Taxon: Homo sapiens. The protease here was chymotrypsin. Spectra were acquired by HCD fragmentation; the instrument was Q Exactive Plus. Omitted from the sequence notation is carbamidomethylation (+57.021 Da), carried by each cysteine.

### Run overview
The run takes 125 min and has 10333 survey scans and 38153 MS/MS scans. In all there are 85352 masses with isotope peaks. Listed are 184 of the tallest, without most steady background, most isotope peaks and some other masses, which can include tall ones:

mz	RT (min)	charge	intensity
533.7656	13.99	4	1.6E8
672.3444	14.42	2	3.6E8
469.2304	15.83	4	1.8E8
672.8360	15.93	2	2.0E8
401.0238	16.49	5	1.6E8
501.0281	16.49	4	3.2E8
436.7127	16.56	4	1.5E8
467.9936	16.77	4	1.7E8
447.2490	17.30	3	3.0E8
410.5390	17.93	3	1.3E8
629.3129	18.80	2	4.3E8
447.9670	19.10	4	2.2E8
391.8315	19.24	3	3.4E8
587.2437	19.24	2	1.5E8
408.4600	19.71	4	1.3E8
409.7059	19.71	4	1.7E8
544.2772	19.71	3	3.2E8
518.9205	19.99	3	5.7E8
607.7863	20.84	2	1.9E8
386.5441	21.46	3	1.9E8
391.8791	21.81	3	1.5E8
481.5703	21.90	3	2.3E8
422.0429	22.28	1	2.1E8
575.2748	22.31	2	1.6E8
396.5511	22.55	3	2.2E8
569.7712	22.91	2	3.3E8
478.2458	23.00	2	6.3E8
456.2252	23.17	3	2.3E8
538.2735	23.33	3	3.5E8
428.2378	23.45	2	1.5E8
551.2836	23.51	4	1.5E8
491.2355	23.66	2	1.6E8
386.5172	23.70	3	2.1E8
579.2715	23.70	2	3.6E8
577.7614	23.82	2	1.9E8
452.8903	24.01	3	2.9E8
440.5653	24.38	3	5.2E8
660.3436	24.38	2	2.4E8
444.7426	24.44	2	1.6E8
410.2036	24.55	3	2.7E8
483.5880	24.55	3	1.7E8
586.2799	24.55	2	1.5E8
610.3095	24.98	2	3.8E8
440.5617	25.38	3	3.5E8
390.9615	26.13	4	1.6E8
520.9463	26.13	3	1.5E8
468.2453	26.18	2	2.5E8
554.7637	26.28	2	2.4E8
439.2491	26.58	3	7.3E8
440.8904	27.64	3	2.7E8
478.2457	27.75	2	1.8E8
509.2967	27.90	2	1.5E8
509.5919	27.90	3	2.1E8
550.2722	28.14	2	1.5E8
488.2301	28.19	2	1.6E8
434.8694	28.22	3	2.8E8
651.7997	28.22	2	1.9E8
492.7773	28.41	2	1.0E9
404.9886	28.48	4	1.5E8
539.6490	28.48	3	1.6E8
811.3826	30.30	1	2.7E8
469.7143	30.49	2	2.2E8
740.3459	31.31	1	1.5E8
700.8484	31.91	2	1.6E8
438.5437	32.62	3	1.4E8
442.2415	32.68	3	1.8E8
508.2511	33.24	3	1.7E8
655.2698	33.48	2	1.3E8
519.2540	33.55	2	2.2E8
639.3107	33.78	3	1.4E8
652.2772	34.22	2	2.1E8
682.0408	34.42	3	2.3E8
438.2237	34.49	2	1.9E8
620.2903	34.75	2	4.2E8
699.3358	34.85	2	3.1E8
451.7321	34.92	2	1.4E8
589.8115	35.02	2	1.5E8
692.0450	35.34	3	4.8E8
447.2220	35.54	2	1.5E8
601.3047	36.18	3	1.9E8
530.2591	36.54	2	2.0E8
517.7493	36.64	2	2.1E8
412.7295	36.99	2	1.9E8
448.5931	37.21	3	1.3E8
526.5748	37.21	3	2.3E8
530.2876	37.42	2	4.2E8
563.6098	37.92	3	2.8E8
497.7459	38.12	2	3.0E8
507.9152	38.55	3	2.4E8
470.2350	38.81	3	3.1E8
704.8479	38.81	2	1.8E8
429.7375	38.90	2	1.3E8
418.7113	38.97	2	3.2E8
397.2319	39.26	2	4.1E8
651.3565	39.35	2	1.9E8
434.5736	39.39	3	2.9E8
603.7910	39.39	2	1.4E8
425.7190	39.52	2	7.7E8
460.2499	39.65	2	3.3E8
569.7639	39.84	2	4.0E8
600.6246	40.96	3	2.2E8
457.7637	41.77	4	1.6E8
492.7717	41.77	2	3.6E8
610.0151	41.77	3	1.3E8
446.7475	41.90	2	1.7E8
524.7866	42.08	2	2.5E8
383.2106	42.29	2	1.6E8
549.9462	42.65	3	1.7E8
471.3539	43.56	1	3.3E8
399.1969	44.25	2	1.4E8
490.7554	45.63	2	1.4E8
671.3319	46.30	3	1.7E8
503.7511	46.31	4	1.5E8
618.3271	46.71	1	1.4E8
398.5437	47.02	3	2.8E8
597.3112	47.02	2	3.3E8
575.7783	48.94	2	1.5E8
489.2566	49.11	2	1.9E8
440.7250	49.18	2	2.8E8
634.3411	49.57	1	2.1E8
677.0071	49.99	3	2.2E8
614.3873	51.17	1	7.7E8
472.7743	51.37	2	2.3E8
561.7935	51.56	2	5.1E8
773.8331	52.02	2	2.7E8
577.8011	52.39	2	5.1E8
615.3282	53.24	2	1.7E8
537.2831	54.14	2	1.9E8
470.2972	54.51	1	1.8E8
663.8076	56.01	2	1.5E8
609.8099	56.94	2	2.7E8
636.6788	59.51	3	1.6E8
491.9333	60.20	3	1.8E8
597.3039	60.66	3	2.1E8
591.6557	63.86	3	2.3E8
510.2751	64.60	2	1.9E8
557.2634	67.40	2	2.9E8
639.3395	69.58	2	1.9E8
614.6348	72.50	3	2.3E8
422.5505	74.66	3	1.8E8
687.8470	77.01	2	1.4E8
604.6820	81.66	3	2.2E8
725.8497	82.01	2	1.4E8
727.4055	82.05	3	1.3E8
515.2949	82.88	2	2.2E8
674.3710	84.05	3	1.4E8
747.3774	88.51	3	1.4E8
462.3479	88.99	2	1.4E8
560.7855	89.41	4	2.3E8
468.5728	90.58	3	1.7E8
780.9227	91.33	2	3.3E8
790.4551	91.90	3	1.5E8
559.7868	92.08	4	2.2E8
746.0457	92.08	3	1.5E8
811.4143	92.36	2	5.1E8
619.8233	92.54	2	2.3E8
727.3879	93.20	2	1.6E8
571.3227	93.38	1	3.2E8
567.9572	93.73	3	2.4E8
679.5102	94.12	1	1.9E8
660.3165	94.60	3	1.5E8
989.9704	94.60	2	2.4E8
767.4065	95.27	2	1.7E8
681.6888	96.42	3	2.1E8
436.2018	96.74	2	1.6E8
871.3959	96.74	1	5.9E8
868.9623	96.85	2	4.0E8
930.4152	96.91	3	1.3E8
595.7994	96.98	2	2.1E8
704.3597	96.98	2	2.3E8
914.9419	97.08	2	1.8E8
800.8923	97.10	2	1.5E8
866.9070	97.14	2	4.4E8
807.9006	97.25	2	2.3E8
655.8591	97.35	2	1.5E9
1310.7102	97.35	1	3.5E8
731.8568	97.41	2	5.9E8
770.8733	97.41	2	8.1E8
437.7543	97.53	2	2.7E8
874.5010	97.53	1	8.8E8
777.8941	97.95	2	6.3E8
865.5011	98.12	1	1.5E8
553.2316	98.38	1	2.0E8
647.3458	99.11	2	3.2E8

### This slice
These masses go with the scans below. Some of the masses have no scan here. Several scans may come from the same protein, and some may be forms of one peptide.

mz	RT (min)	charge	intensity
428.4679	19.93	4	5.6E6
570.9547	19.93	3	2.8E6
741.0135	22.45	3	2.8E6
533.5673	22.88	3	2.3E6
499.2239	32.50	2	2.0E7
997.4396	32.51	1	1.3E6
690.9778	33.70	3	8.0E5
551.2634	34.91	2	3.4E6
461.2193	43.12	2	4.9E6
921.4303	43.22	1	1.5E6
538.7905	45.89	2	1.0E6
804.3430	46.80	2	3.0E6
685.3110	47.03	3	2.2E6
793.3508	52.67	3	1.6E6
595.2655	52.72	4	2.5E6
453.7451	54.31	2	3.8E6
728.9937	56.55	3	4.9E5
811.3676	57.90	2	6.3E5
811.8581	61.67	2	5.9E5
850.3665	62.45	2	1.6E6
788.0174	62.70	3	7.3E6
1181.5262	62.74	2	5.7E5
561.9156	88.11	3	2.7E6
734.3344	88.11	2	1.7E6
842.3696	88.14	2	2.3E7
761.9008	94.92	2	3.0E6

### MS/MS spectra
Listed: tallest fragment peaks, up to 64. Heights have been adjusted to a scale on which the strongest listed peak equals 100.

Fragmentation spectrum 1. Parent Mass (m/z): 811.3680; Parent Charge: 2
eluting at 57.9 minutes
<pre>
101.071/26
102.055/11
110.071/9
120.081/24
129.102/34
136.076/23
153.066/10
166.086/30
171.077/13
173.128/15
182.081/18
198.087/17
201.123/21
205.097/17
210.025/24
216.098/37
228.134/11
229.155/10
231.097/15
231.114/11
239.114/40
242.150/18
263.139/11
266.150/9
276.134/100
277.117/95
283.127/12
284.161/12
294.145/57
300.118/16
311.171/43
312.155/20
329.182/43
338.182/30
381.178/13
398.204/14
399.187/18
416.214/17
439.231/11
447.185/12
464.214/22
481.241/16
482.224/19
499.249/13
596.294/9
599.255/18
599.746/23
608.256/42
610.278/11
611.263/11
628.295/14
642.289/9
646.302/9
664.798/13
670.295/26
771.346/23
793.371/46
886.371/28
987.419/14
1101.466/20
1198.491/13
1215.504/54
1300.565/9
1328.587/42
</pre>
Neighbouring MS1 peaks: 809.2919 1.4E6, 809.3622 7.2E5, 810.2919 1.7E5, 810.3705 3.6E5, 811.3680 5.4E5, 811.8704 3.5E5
Assignments:
y1: 166.086
y2: 294.145
b2: 239.114
b3: 338.182
b4: 439.231
b5: 599.255
b6: 670.295
b7: 771.346
b8: 886.371
b9: 987.419
b10: 1101.466
b11: 1215.504
b11++: 608.256
b12: 1328.587
b12++: 664.798
y2-H2O: 276.134
y2-NH3: 277.117
b11-NH3++: 599.746
int. VT-CO: 173.128
int. TN-H2O: 198.087
int. VT: 201.123
int. TN: 216.098
int. NI: 228.134
int. IQ: 242.150
imm. Q: 101.071
imm. H: 110.071
imm. F: 120.081
Rank 1: THVTCATDTNNIQF
Posterior probability: 99%
Protein: a variant or close relative of Guanine nucleotide-binding protein G(o) subunit alpha (GNAO1, P09471)

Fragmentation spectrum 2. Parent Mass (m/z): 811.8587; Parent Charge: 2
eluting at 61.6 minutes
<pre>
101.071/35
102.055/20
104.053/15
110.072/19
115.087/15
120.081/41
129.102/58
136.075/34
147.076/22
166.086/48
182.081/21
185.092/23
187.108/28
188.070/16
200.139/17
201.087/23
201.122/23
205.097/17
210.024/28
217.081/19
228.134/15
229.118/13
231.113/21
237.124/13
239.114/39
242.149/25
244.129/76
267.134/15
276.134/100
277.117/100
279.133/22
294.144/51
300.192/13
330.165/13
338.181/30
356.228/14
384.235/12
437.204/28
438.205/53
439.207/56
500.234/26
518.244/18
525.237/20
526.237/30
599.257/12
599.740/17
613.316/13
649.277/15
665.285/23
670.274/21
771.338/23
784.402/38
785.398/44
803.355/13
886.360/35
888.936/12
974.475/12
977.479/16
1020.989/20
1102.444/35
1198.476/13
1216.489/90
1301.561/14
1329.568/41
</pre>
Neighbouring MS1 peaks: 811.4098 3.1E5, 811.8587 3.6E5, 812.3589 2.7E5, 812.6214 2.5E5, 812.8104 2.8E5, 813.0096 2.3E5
Against scan 1, this peptide measures about 0.98 Da heavier. The peaks in common include scan 1's b2, b3, b5, b7, b8, y1 and y2. Moved by the same mass, divided by the ion's charge: that scan's b10 to 1102.444, b11 to 1216.489, b12 to 1329.568, b12++ to 665.285.
Assignments:
y1: 166.086
y2: 294.144
b2: 239.114
b3: 338.181
b5: 599.257
b7: 771.338
b8: 886.360
b10: 1102.444
b11: 1216.489
b12: 1329.568
b12++: 665.285
y2-H2O: 276.134
y2-NH3: 277.117
b11-H2O: 1198.476
b11-H2O++: 599.740
imm. Q: 101.071
imm. H: 110.072
imm. F: 120.081
Rank 1: THVTCATDTN[Deamidated]NIQF
Posterior probability: 95%
Protein: a variant or close relative of Guanine nucleotide-binding protein G(o) subunit alpha (GNAO1, P09471)

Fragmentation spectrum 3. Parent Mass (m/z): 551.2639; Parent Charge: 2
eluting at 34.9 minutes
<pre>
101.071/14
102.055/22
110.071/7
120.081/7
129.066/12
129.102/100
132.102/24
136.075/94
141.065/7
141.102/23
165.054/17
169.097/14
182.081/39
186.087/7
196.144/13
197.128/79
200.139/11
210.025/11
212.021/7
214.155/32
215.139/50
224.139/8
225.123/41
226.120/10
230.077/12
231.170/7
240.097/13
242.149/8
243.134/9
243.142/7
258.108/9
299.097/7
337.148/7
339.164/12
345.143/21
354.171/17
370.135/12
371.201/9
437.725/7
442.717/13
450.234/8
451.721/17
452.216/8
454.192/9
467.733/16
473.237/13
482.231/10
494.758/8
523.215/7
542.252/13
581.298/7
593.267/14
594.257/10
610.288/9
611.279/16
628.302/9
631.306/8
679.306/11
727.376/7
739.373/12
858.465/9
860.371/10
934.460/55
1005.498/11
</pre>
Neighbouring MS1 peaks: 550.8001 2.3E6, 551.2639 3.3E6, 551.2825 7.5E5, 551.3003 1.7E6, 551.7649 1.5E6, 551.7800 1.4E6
Assignments:
y1: 182.081
y2: 345.143
y3: 473.237
y5: 631.306
y7: 860.371
b2: 242.149
b2-H2O: 224.139
b2-NH3: 225.123
b3-NH3: 339.164
b4-NH3: 454.192
b6-H2O: 611.279
b7-H2O: 739.373
b8-H2O++: 451.721
b8-NH3++: 452.216
a1: 101.071
a2: 214.155
prec-H2O++: 542.252
int. SAKY: 450.234
imm. Y: 136.075
Rank 1: QLNDSAKYY
Posterior probability: 99%
Protein: Guanine nucleotide-binding protein G(o) subunit alpha (GNAO1, P09471)

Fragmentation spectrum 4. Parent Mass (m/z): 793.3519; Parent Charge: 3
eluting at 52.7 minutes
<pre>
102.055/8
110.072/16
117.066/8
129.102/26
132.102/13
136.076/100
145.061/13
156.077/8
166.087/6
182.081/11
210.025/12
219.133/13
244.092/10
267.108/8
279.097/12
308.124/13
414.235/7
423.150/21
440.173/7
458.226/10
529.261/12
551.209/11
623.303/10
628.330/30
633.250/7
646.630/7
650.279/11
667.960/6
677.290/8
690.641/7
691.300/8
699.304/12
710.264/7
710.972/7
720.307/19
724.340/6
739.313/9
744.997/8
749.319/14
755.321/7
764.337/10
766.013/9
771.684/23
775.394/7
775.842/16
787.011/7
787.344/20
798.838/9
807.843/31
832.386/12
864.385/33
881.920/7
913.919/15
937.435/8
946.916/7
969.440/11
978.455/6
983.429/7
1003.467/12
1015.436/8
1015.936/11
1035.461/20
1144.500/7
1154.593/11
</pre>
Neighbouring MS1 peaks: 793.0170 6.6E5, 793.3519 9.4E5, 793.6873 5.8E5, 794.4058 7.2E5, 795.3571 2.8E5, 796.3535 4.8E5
Assignments:
y1: 132.102
y2: 219.133
y8: 1003.467
y12++: 739.313
y13++: 807.843
y14++: 864.385
y15++: 913.919
y17++: 1035.461
y17+++: 690.641
y18+++: 744.997
b2: 145.061
b3: 308.124
b4: 423.150
b5: 551.209
b6: 650.279
b17++: 1015.436
y13-CH4SO++: 775.842
y13-H2O++: 798.838
y14-CH4SO++: 832.386
y15-CH4SO++: 881.920
y16-NH3++: 969.440
b6-NH3: 633.250
a2: 117.066
prec-CH4SO+++: 771.684
prec-H2O+++: 787.011
prec-NH3+++: 787.344
int. DQ: 244.092
int. HE: 267.108
int. YD: 279.097
imm. E: 102.055
imm. H: 110.072
imm. Y: 136.076
b17++ isotope: 1015.936
Rank 1: SGYDQVLHEDETTNRM[Oxidation]HESL via the M+1 peak
Posterior probability: 98%
Protein: Guanine nucleotide-binding protein G(o) subunit alpha (GNAO1, P09471)

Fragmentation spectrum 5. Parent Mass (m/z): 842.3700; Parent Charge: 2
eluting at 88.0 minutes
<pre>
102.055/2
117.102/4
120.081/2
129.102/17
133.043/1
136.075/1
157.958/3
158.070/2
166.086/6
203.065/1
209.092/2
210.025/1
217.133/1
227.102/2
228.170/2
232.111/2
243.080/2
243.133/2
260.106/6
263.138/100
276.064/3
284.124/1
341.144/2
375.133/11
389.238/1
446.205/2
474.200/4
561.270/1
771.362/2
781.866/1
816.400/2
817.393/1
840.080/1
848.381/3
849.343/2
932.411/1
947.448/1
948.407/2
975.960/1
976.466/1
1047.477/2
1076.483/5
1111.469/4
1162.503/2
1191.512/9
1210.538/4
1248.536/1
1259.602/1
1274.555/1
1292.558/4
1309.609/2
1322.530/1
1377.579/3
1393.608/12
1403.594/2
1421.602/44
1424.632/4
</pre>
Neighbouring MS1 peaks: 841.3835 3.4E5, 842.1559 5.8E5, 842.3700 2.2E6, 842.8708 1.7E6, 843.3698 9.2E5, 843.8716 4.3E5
Assignments:
y1: 166.086
y2: 263.138
y9: 1111.469
y10: 1210.538
y11: 1309.609
y12: 1424.632
b2: 260.106
b3: 375.133
b4: 474.200
b7: 816.400
b8: 947.448
b9: 1076.483
b10: 1191.512
b11: 1292.558
b12: 1421.602
b11-H2O: 1274.555
b12-H2O: 1403.594
a2: 232.111
a4: 446.205
a12: 1393.608
int. EP-H2O: 209.092
int. EP: 227.102
int. CD: 276.064
imm. E: 102.055
imm. F: 120.081
imm. C(cam): 133.043
Rank 1: VCDVVSRMEDTEPF
Posterior probability: 99%
Protein: Guanine nucleotide-binding protein G(o) subunit alpha (GNAO1, P09471)

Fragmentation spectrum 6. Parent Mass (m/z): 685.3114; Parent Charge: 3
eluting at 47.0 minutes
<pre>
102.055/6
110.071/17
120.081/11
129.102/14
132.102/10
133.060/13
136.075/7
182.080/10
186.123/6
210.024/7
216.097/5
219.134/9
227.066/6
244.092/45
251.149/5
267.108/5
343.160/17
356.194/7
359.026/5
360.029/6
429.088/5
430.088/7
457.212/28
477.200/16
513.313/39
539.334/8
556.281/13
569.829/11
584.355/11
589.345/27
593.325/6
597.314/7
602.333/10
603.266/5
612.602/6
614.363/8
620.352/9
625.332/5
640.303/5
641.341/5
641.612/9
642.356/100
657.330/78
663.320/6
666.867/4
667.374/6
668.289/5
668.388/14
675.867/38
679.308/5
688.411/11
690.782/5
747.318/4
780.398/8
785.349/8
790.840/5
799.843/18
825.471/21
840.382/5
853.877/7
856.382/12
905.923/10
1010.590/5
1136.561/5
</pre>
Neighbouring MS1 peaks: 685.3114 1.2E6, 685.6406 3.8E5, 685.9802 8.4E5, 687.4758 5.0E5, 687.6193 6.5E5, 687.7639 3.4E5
Assignments:
y1: 132.102
y2: 219.134
y13++: 799.843
y14++: 856.382
y15++: 905.923
b2: 244.092
b3: 343.160
b13++: 785.349
b14++: 853.877
y13-H2O++: 790.840
b2-NH3: 227.066
a2: 216.097
prec-H2O+++: 679.308
imm. E: 102.055
imm. H: 110.071
Rank 1: DQVLHEDETTNRMHESL
Posterior probability: 90%
Protein: Guanine nucleotide-binding protein G(o) subunit alpha (GNAO1, P09471)

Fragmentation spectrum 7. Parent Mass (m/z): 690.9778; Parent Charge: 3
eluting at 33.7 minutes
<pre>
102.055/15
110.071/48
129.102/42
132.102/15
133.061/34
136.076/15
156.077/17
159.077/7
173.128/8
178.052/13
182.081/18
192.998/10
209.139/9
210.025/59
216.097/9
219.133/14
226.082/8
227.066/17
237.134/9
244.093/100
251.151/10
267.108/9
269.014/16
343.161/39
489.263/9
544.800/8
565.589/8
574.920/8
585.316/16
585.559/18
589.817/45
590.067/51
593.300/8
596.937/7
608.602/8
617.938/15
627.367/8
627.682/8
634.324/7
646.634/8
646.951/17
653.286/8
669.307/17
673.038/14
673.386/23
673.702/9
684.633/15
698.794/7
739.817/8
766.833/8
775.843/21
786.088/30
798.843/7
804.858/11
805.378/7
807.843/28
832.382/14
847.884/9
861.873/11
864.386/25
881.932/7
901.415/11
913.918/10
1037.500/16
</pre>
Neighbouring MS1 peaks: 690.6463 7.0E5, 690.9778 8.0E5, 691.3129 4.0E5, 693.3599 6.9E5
Assignments:
y1: 132.102
y2: 219.133
y13++: 807.843
y14++: 864.386
y15++: 913.918
b2: 244.093
b3: 343.161
b5: 593.300
b14++: 861.873
y13-CH4SO++: 775.843
y13-H2O++: 798.843
y14-CH4SO++: 832.382
b2-H2O: 226.082
b2-NH3: 227.066
a2: 216.097
prec-CH4SO+++: 669.307
prec-H2O+++: 684.633
imm. E: 102.055
imm. H: 110.071
Rank 1: DQVLHEDETTNRM[Oxidation]HESL via the M+1 peak
Posterior probability: 85%
Protein: Guanine nucleotide-binding protein G(o) subunit alpha (GNAO1, P09471)

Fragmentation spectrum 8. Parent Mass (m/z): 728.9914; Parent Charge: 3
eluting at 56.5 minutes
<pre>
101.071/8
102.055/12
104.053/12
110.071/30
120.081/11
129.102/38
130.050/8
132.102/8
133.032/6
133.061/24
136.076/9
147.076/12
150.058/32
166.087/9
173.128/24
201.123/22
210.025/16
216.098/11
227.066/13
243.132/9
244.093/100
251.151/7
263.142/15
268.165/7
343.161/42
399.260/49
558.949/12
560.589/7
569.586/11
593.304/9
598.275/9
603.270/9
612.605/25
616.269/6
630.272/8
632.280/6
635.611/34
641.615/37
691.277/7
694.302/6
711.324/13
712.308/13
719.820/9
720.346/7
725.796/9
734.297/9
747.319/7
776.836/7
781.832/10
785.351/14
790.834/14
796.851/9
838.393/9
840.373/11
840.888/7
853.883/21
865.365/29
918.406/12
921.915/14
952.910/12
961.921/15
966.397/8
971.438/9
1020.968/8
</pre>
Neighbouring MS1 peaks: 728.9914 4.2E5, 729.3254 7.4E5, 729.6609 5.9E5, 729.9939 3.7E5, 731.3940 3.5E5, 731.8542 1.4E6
Against scan 6, this peptide measures about 131.04 Da heavier. Shared peaks include scan 6's b2, b3, b13++ and b14++. Moved by the same mass, divided by the ion's charge: that scan's y1 to 263.142 (y2 here), y13++ to 865.365 (y14++ here), y14++ to 921.915 (y15++ here), y15++ to 971.438 (y16++ here).
Assignments:
y1: 150.058
y2: 263.142
y5: 616.269
y6: 747.319
y13++: 796.851
y14++: 865.365
y15++: 921.915
y16++: 971.438
b2: 244.093
b3: 343.161
b5: 593.304
b8: 966.397
b12++: 719.820
b13++: 785.351
b14++: 853.883
b15++: 918.406
b16++: 961.921
y5-H2O: 598.275
b2-NH3: 227.066
b12-NH3++: 711.324
b13-NH3++: 776.836
b16-H2O++: 952.910
a2: 216.098
int. SL-CO: 173.128
int. SL: 201.123
int. LH: 251.151
imm. Q: 101.071
imm. E: 102.055
imm. M: 104.053
imm. H: 110.071
Rank 1: DQVLHEDETTNRMHESLM
Posterior probability: 99%
Protein: Guanine nucleotide-binding protein G(o) subunit alpha (GNAO1, P09471)

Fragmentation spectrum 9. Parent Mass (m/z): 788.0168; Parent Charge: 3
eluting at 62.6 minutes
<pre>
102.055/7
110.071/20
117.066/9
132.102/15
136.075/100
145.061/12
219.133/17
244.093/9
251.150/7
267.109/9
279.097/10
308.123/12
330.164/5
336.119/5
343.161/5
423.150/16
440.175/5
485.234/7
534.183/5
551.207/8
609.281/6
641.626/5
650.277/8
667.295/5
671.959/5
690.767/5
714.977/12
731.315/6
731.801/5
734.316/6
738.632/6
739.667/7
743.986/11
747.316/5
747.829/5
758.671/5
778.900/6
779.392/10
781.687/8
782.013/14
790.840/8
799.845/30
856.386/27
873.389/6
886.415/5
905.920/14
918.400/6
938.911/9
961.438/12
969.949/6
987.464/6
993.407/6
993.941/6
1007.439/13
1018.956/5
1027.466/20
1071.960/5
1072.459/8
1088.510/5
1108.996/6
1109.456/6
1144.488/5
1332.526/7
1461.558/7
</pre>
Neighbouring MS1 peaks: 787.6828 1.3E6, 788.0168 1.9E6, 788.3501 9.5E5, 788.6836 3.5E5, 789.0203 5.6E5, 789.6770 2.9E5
Assignments:
y1: 132.102
y2: 219.133
y4: 485.234
y7: 886.415
y8: 987.464
y9: 1088.510
y10++: 609.281
y12++: 731.315
y13++: 799.845
y14++: 856.386
y15++: 905.920
y16++: 969.949
y17++: 1027.466
y18++: 1108.996
y18+++: 739.667
y19+++: 758.671
b2: 145.061
b3: 308.123
b4: 423.150
b5: 551.207
b6: 650.277
b10: 1144.488
b15++: 873.389
b16++: 938.911
b17++: 1007.439
b18++: 1071.960
y3-H2O: 330.164
y13-H2O++: 790.840
y16-NH3++: 961.438
y17-NH3++: 1018.956
b5-NH3: 534.183
a2: 117.066
prec-H2O+++: 781.687
prec-NH3+++: 782.013
int. DQ: 244.093
int. LH: 251.150
int. HE: 267.109
int. YD: 279.097
int. GYD: 336.119
int. DQV: 343.161
imm. E: 102.055
imm. H: 110.071
imm. Y: 136.075
b18++ isotope: 1072.459
Rank 1: SGYDQVLHEDETTNRMHESL via the M+1 peak
Posterior probability: 99%
Protein: Guanine nucleotide-binding protein G(o) subunit alpha (GNAO1, P09471)

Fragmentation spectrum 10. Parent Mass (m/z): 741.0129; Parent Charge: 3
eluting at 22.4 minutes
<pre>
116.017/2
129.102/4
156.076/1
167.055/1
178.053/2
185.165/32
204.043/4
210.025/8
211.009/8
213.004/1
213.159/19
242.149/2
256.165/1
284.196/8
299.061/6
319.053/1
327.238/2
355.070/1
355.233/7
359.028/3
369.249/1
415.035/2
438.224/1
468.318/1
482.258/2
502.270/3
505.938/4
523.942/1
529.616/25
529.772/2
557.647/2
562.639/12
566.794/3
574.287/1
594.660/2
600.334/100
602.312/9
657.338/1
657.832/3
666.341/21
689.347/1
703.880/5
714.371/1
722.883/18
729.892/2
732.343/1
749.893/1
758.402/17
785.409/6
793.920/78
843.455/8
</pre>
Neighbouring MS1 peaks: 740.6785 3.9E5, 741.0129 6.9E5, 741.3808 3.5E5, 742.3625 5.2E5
Assignments: no ion series assigned
Rank 1: no peptide assigned

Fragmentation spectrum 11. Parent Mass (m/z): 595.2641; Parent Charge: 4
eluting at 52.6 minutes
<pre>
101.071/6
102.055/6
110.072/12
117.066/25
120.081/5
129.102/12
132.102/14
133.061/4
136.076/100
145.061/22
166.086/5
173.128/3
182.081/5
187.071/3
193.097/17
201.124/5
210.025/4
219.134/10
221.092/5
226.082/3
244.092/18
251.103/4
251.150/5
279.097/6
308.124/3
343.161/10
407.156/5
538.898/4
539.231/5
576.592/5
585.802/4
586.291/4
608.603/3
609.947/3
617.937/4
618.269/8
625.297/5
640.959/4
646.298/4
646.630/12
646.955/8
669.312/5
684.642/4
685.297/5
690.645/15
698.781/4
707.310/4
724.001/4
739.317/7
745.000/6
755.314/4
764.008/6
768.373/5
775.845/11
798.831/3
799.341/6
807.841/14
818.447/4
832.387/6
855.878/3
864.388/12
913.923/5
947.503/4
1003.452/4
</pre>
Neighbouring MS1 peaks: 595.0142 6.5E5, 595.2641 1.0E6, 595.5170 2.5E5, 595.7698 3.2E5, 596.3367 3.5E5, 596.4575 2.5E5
Assignments:
y1: 132.102
y2: 219.134
y12++: 739.317
y13++: 807.841
y13+++: 538.898
y14++: 864.388
y14+++: 576.592
y15++: 913.923
y17+++: 690.645
y18+++: 745.000
y19+++: 764.008
b2: 145.061
b3: 308.124
y2-H2O: 201.124
y13-CH4SO++: 775.845
y13-H2O++: 798.831
y14-CH4SO++: 832.387
y14-NH3++: 855.878
a2: 117.066
int. GY-CO: 193.097
int. GY: 221.092
int. DQ: 244.092
int. YD-CO: 251.103
int. LH: 251.150
int. YD: 279.097
int. DQV: 343.161
int. YDQ: 407.156
imm. Q: 101.071
imm. E: 102.055
imm. H: 110.072
imm. Y: 136.076
y13+++ isotope: 539.231
Rank 1: SGYDQVLHEDETTNRM[Oxidation]HESL via the M+1 peak
Posterior probability: 95%
Protein: Guanine nucleotide-binding protein G(o) subunit alpha (GNAO1, P09471)

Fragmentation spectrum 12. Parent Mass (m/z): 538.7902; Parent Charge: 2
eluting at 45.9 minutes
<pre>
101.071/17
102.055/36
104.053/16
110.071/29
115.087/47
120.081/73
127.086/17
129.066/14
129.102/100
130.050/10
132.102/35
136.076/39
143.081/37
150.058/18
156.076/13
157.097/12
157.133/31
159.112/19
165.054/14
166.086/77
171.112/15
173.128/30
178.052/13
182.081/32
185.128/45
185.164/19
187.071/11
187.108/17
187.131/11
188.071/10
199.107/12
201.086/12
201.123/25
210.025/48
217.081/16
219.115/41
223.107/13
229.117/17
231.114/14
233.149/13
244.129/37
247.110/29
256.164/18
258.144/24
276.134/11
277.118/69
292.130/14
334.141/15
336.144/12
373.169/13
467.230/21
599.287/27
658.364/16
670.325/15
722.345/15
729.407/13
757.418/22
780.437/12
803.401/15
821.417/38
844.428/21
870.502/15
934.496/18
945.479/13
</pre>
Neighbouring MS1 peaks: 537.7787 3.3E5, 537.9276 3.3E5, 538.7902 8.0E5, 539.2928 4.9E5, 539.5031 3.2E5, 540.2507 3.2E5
Assignments:
y1: 132.102
y2: 233.149
y6: 722.345
y7: 821.417
y8: 934.496
b2: 143.081
b3: 256.164
b7: 729.407
b8: 844.428
b9: 945.479
y7-CH4SO: 757.418
y7-H2O: 803.401
y8-CH4SO: 870.502
b8-CH4SO: 780.437
a2: 115.087
imm. M: 104.053
Rank 1: AAIVRAM[Oxidation]DTL
Posterior probability: 99%
Protein: Guanine nucleotide-binding protein G(o) subunit alpha (GNAO1, P09471)

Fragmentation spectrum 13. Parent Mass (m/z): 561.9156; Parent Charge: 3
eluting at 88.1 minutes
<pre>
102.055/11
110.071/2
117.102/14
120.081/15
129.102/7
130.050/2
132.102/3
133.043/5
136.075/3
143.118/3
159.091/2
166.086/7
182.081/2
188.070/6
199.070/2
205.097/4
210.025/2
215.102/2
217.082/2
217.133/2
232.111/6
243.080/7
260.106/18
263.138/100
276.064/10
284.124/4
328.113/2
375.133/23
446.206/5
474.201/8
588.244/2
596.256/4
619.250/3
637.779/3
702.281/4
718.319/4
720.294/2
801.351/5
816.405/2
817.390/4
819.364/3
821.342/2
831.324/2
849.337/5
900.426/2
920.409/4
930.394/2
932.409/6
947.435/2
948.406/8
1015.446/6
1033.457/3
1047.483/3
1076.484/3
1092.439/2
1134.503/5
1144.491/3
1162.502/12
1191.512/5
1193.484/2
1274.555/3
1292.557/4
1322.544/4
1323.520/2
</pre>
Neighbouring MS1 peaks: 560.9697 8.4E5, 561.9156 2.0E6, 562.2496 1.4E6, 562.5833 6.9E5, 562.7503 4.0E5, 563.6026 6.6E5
Same neutral mass as scan 5, at another charge and at about the same time. Shared peaks include that scan's b4, b7, b8, b9, b10, b11, y1 and y2.
Assignments:
y1: 166.086
y2: 263.138
b2: 260.106
b3: 375.133
b4: 474.201
b7: 816.405
b8: 947.435
b9: 1076.484
b10: 1191.512
b10++: 596.256
b11: 1292.557
b11-H2O: 1274.555
b11-H2O++: 637.779
a2: 232.111
a4: 446.206
int. DT-H2O: 199.070
int. DV: 215.102
int. DT: 217.082
int. CD: 276.064
imm. E: 102.055
imm. F: 120.081
imm. C(cam): 133.043
Rank 1: VCDVVSRMEDTEPF
Posterior probability: 99%
Protein: Guanine nucleotide-binding protein G(o) subunit alpha (GNAO1, P09471)

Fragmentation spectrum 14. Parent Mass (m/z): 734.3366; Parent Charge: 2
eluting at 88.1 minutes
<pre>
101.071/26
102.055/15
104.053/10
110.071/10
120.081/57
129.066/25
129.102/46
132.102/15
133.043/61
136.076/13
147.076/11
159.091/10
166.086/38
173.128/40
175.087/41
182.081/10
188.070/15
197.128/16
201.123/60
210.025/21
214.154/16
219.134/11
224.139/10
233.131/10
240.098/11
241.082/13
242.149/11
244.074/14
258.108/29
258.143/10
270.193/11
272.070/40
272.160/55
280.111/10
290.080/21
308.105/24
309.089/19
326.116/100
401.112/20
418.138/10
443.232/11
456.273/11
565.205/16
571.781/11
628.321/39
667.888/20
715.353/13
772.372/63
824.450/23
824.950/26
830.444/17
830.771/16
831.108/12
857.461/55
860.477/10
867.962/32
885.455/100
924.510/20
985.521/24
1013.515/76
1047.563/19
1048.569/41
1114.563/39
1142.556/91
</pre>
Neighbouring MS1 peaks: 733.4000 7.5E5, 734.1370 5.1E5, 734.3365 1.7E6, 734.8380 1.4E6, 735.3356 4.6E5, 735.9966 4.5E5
Assignments:
y1: 166.086
y2: 326.116
b2: 270.193
b3: 456.273
b5: 628.321
b6: 715.353
b7: 772.372
b8: 885.455
b8++: 443.232
b9: 1013.515
b10: 1142.556
b10++: 571.781
y2-H2O: 308.105
y4-H2O: 565.205
a8: 857.461
a9: 985.521
a10: 1114.563
int. SGI: 258.143
int. QEC: 418.138
imm. Q: 101.071
imm. E: 102.055
imm. F: 120.081
imm. C(cam): 133.043
imm. W: 159.091
Rank 1: RLWGDSGIQECF
Posterior probability: 99%
Protein: Guanine nucleotide-binding protein G(o) subunit alpha (GNAO1, P09471)

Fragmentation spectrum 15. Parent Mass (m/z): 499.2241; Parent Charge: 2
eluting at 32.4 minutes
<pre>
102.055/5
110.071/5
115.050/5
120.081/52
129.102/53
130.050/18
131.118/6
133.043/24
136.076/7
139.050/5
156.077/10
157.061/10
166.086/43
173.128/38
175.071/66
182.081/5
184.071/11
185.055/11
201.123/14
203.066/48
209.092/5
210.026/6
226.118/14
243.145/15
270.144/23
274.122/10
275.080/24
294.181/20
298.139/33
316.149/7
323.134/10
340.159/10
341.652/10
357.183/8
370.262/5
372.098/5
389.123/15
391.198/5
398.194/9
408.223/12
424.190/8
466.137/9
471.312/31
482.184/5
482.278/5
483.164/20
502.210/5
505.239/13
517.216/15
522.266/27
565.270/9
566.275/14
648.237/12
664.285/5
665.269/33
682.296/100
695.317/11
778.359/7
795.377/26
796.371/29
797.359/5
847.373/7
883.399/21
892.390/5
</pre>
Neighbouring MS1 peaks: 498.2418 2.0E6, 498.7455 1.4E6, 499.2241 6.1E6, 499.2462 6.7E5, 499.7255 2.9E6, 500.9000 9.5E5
Assignments:
y1: 166.086
y2: 294.181
y3: 408.223
y4: 522.266
y5: 682.296
y5++: 341.652
y6: 795.377
y6++: 398.194
b2: 203.066
b3: 316.149
y3-NH3: 391.198
y4-NH3: 505.239
y5-NH3: 665.269
y6-NH3: 778.359
b2-H2O: 185.055
b3-H2O: 298.139
a2: 175.071
int. SI-CO: 173.128
int. SI: 201.123
int. NK: 243.145
int. IC: 274.122
int. CN: 275.080
int. CNN: 389.123
int. ICNN: 502.210
int. CNNK: 517.216
imm. F: 120.081
imm. C(cam): 133.043
Rank 1: DSICNNKF
Posterior probability: 99%
Protein: Guanine nucleotide-binding protein G(o) subunit alpha (GNAO1, P09471)

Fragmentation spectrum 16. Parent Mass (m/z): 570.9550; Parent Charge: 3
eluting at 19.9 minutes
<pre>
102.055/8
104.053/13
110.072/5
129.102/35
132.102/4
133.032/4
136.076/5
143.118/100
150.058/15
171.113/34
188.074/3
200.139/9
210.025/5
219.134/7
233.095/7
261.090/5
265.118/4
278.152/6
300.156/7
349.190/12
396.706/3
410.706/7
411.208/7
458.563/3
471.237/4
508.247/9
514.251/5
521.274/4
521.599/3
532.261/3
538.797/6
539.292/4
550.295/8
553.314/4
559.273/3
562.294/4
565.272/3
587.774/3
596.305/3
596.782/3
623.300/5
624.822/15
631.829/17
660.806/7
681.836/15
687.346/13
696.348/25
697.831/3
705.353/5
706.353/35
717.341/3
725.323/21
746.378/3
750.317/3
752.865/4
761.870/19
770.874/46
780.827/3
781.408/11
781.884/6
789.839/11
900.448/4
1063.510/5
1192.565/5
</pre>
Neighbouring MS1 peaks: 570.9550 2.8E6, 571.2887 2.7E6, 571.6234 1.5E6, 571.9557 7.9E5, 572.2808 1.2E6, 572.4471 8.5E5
Assignments:
y1: 150.058
y2: 278.152
y3: 349.190
y9++: 538.797
y11++: 624.822
y12++: 706.353
y12+++: 471.237
y13++: 770.874
y13+++: 514.251
b2: 171.113
b3: 300.156
b12++: 681.836
b14++: 781.408
y13-H2O++: 761.870
a2: 143.118
int. KA: 200.139
imm. E: 102.055
imm. M: 104.053
imm. Y: 136.076
Rank 1: GIEYGDKERKADAKM
Posterior probability: 99%
Protein: Guanine nucleotide-binding protein G(o) subunit alpha (GNAO1, P09471)

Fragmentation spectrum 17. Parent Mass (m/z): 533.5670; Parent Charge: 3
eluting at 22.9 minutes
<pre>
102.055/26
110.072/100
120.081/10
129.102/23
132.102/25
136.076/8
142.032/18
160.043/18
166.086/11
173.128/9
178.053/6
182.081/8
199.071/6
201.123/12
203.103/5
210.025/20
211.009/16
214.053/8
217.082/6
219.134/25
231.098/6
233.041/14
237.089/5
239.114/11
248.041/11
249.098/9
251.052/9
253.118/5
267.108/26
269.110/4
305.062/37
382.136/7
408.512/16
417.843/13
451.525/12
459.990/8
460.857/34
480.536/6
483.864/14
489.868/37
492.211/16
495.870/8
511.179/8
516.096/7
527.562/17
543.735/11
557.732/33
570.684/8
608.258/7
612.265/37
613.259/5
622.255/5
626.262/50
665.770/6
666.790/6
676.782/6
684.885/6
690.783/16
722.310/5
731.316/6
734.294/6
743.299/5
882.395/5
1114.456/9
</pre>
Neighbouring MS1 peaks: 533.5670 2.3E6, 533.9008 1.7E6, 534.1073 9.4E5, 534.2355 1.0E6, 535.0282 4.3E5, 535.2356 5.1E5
Compared with scan 6, this peptide measures about 455.23 Da lighter. Recurring here: that scan's y1 and y2. Moved by the same mass, divided by the ion's charge: scan 6's b13++ to 557.732 (b9++ here), b14++ to 626.262 (b10++ here).
Assignments:
y1: 132.102
y2: 219.134
y11++: 666.790
y12++: 731.316
b2: 267.108
b3: 382.136
b4: 511.179
b8++: 492.211
b9: 1114.456
b9++: 557.732
b10++: 626.262
b11++: 690.783
b12++: 734.294
y2-H2O: 201.123
y12-H2O++: 722.310
b2-H2O: 249.098
a2: 239.114
prec-H2O+++: 527.562
int. ES-H2O: 199.071
int. TT: 203.103
int. ES: 217.082
int. ET: 231.098
imm. E: 102.055
imm. H: 110.072
Rank 1: HEDETTNRMHESL
Posterior probability: 99%
Protein: Guanine nucleotide-binding protein G(o) subunit alpha (GNAO1, P09471)

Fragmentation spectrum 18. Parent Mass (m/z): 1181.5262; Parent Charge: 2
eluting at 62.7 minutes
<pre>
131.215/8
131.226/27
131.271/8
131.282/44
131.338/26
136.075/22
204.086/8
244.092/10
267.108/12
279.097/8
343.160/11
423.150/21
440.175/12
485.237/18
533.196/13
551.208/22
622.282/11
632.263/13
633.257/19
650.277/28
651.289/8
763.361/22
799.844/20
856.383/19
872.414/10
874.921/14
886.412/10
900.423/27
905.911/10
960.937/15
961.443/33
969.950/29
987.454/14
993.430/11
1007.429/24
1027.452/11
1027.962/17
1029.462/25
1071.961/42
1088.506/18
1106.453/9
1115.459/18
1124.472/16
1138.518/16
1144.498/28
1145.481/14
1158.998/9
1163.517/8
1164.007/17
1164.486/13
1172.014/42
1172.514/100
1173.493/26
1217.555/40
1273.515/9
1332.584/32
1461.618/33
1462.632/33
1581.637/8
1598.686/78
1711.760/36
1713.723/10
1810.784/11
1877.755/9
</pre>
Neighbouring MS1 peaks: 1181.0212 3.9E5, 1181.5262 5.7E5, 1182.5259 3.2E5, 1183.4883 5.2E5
Assignments:
y4: 485.237
y7: 886.412
y8: 987.454
y9: 1088.506
y10: 1217.555
y11: 1332.584
y12: 1461.618
y13: 1598.686
y13++: 799.844
y14: 1711.760
y14++: 856.383
y15++: 905.911
y16++: 969.950
y17++: 1027.452
b4: 423.150
b5: 551.208
b6: 650.277
b7: 763.361
b8: 900.423
b9: 1029.462
b10: 1144.498
b11: 1273.515
b17++: 1007.429
b18++: 1071.961
b19++: 1115.459
y13-NH3: 1581.637
y16-H2O++: 960.937
y16-NH3++: 961.443
b5-H2O: 533.196
b6-H2O: 632.263
b6-NH3: 633.257
b19-H2O++: 1106.453
a6: 622.282
prec-H2O++: 1172.014
prec-NH3++: 1172.514
int. DQ: 244.092
int. HE: 267.108
int. YD: 279.097
int. DQV: 343.160
imm. Y: 136.075
y17++ isotope: 1027.962
y12 isotope: 1462.632
Rank 1: SGYDQVLHEDETTNRMHESL via the M+1 peak
Posterior probability: 99%
Protein: Guanine nucleotide-binding protein G(o) subunit alpha (GNAO1, P09471)

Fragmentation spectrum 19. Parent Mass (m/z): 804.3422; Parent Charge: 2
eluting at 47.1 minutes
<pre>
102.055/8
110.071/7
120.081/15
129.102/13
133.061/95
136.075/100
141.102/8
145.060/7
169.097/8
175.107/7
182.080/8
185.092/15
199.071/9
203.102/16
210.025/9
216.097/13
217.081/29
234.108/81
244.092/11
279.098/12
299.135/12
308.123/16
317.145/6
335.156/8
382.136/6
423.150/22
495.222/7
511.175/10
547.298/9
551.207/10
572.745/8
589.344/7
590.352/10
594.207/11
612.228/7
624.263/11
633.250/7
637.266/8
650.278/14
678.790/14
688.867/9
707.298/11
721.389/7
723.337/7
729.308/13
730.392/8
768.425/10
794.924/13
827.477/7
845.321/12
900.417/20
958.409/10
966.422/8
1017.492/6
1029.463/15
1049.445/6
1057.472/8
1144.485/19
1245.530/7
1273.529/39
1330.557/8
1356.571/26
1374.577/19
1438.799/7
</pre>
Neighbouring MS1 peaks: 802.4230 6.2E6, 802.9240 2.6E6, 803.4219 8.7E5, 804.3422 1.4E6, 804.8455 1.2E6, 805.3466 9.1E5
Assignments:
y1: 133.061
y2: 234.108
y3: 335.156
y7: 845.321
y8: 958.409
y9: 1057.472
b2: 145.060
b3: 308.123
b4: 423.150
b5: 551.207
b6: 650.278
b8: 900.417
b9: 1029.463
b10: 1144.485
b10++: 572.745
b11: 1273.529
b11++: 637.266
b12: 1374.577
y2-H2O: 216.097
y2-NH3: 217.081
y3-H2O: 317.145
b6-NH3: 633.250
b12-H2O: 1356.571
b12-H2O++: 678.790
b13-H2O++: 729.308
a11: 1245.530
int. TT-CO: 175.107
int. TT-H2O: 185.092
int. TT: 203.102
int. DQ: 244.092
int. YD: 279.098
int. HED: 382.136
int. LHED: 495.222
int. HEDE: 511.175
imm. E: 102.055
imm. H: 110.071
imm. Y: 136.075
Rank 1: SGYDQVLHEDETTN
Posterior probability: 99%
Protein: Guanine nucleotide-binding protein G(o) subunit alpha (GNAO1, P09471)

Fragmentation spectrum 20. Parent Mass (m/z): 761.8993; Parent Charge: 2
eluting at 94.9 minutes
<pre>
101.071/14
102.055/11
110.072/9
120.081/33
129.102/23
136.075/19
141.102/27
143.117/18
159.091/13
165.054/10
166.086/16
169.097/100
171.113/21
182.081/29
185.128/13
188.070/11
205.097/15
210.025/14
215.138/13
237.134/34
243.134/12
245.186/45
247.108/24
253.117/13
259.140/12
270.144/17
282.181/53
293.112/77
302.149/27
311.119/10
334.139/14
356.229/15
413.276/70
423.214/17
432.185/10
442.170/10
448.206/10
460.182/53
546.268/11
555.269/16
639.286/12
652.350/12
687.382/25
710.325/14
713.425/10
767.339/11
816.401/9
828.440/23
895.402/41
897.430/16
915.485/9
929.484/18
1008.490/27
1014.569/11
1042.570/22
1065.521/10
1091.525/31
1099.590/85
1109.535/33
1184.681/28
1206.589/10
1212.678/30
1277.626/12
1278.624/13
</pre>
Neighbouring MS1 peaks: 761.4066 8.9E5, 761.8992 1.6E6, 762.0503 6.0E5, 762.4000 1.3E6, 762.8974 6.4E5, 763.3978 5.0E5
Assignments:
y1: 182.081
y2: 311.119
b8: 828.440
b9: 929.484
b10: 1042.570
b11: 1099.590
b12: 1212.678
y2-H2O: 293.112
a10: 1014.569
a12: 1184.681
imm. E: 102.055
imm. Y: 136.075
Rank 1: AAIVRAMDTLGIEY
Posterior probability: 99%
Protein: Guanine nucleotide-binding protein G(o) subunit alpha (GNAO1, P09471)

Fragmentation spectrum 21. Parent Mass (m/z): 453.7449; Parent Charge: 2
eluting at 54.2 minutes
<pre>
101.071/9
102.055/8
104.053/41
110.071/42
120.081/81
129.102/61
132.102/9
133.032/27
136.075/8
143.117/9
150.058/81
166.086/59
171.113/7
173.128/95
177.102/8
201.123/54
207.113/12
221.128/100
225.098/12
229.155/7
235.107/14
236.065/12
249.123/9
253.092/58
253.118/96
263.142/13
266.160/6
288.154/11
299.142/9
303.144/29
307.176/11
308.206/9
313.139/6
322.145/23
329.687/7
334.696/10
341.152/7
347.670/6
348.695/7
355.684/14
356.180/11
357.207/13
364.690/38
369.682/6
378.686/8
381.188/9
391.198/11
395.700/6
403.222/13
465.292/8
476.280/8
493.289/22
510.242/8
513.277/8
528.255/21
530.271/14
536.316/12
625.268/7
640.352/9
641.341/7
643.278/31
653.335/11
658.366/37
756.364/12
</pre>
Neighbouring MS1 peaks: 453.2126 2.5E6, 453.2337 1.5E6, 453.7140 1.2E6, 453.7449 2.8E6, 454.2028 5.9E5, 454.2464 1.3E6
Assignments:
y1: 166.086
y2: 303.144
y4: 530.271
y5: 658.366
y5++: 329.687
y6++: 403.222
b2: 249.123
y5-NH3: 641.341
a2: 221.128
int. KNLH: 493.289
imm. H: 110.071
imm. F: 120.081
Rank 1: TFKNLHF
Posterior probability: 99%
Protein: Guanine nucleotide-binding protein G(o) subunit alpha (GNAO1, P09471)

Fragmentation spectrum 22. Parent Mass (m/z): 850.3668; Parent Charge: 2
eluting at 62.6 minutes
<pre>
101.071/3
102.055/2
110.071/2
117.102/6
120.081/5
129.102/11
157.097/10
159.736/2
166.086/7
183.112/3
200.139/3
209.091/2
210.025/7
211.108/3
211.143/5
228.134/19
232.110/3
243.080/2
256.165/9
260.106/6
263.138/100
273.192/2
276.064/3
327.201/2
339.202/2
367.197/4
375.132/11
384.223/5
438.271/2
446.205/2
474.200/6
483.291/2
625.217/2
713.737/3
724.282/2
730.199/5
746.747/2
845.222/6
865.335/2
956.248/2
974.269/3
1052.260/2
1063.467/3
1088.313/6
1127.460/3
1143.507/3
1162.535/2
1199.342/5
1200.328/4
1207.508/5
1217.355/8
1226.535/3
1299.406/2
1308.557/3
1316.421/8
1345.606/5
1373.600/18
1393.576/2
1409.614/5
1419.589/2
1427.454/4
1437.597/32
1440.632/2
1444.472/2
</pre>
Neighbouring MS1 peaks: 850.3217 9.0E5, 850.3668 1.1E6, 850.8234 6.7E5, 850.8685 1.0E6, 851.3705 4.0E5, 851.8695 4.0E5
Relative to scan 5, this peptide measures about 15.99 Da heavier. Shared peaks include scan 5's b2, b3, b4, y1 and y2. Moved by the same mass: scan 5's b10 to 1207.508, b11 to 1308.557, b12 to 1437.597, y9 to 1127.460, y10 to 1226.535.
Assignments:
y1: 166.086
y2: 263.138
y9: 1127.460
y10: 1226.535
y12: 1440.632
b2: 260.106
b3: 375.132
b4: 474.200
b10: 1207.508
b11: 1308.557
b12: 1437.597
y9-CH4SO: 1063.467
y10-CH4SO: 1162.535
b10-CH4SO: 1143.507
b12-CH4SO: 1373.600
b12-H2O: 1419.589
a2: 232.110
a4: 446.205
int. CD: 276.064
imm. E: 102.055
imm. F: 120.081
Rank 1: VCDVVSRM[Oxidation]EDTEPF
Posterior probability: 99%
Protein: Guanine nucleotide-binding protein G(o) subunit alpha (GNAO1, P09471)

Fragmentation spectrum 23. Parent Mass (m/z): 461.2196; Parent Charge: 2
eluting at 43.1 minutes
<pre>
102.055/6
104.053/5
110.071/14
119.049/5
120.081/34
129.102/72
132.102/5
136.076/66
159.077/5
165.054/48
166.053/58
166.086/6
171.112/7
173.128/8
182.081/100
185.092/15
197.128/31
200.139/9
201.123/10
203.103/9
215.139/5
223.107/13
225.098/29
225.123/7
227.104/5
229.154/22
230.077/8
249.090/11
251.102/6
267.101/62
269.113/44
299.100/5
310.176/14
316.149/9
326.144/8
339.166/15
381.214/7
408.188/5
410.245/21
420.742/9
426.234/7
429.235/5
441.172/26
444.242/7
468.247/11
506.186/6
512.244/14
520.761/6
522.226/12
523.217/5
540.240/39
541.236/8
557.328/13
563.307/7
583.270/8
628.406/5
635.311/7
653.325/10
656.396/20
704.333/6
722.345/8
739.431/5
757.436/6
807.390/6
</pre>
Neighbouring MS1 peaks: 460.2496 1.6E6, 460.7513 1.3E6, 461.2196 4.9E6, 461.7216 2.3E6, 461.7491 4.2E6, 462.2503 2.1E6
Assignments:
y1: 182.081
y2: 310.176
y3: 381.214
y4: 468.247
y5: 583.270
b2: 225.123
b3: 339.166
b5-H2O: 523.217
b7-H2O: 722.345
a2: 197.128
imm. Y: 136.076
Rank 1: [Gln->pyro-Glu]-QLNDSAKY
Posterior probability: 99%
Protein: Guanine nucleotide-binding protein G(o) subunit alpha (GNAO1, P09471)
Probable co-eluting peptide: SHTDVLSY [z=2] - b2 225.098, y2 269.113, b3 326.144, b4 441.172, b5 540.240, b6 653.325

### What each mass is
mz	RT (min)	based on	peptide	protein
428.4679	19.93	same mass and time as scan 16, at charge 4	GIEYGDKERKADAKM	GNAO1
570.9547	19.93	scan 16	GIEYGDKERKADAKM	GNAO1
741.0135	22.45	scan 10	no label	-
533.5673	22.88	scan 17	HEDETTNRMHESL	GNAO1
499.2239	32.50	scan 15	DSICNNKF	GNAO1
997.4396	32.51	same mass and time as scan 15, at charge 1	DSICNNKF	GNAO1
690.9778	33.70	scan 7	DQVLHEDETTNRM[Oxidation]HESL via the M+1 peak	GNAO1
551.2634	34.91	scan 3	QLNDSAKYY	GNAO1
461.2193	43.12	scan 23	[Gln->pyro-Glu]-QLNDSAKY	GNAO1
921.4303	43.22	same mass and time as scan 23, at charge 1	[Gln->pyro-Glu]-QLNDSAKY	GNAO1
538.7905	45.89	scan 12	AAIVRAM[Oxidation]DTL	GNAO1
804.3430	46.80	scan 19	SGYDQVLHEDETTN	GNAO1
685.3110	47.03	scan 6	DQVLHEDETTNRMHESL	GNAO1
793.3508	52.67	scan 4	SGYDQVLHEDETTNRM[Oxidation]HESL via the M+1 peak	GNAO1
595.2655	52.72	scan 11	SGYDQVLHEDETTNRM[Oxidation]HESL via the M+1 peak	GNAO1
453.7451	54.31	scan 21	TFKNLHF	GNAO1
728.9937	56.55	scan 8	DQVLHEDETTNRMHESLM	GNAO1
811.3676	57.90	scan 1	THVTCATDTNNIQF	a variant or close relative of GNAO1
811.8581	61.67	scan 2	THVTCATDTN[Deamidated]NIQF	a variant or close relative of GNAO1
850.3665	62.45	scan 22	VCDVVSRM[Oxidation]EDTEPF	GNAO1
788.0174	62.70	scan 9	SGYDQVLHEDETTNRMHESL via the M+1 peak	GNAO1
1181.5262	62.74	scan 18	SGYDQVLHEDETTNRMHESL via the M+1 peak	GNAO1
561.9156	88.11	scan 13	VCDVVSRMEDTEPF	GNAO1
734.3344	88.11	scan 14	RLWGDSGIQECF	GNAO1
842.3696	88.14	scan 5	VCDVVSRMEDTEPF	GNAO1
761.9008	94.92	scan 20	AAIVRAMDTLGIEY	GNAO1

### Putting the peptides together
- Scans 1, 2, 3, 4, 5, 6, 7, 8, 9, 11, 12, 13, 14, 15, 16, 17, 18, 19, 20, 21, 22 and 23: 15 peptides of Guanine nucleotide-binding protein G(o) subunit alpha (GNAO1, P09471) or of its close relatives.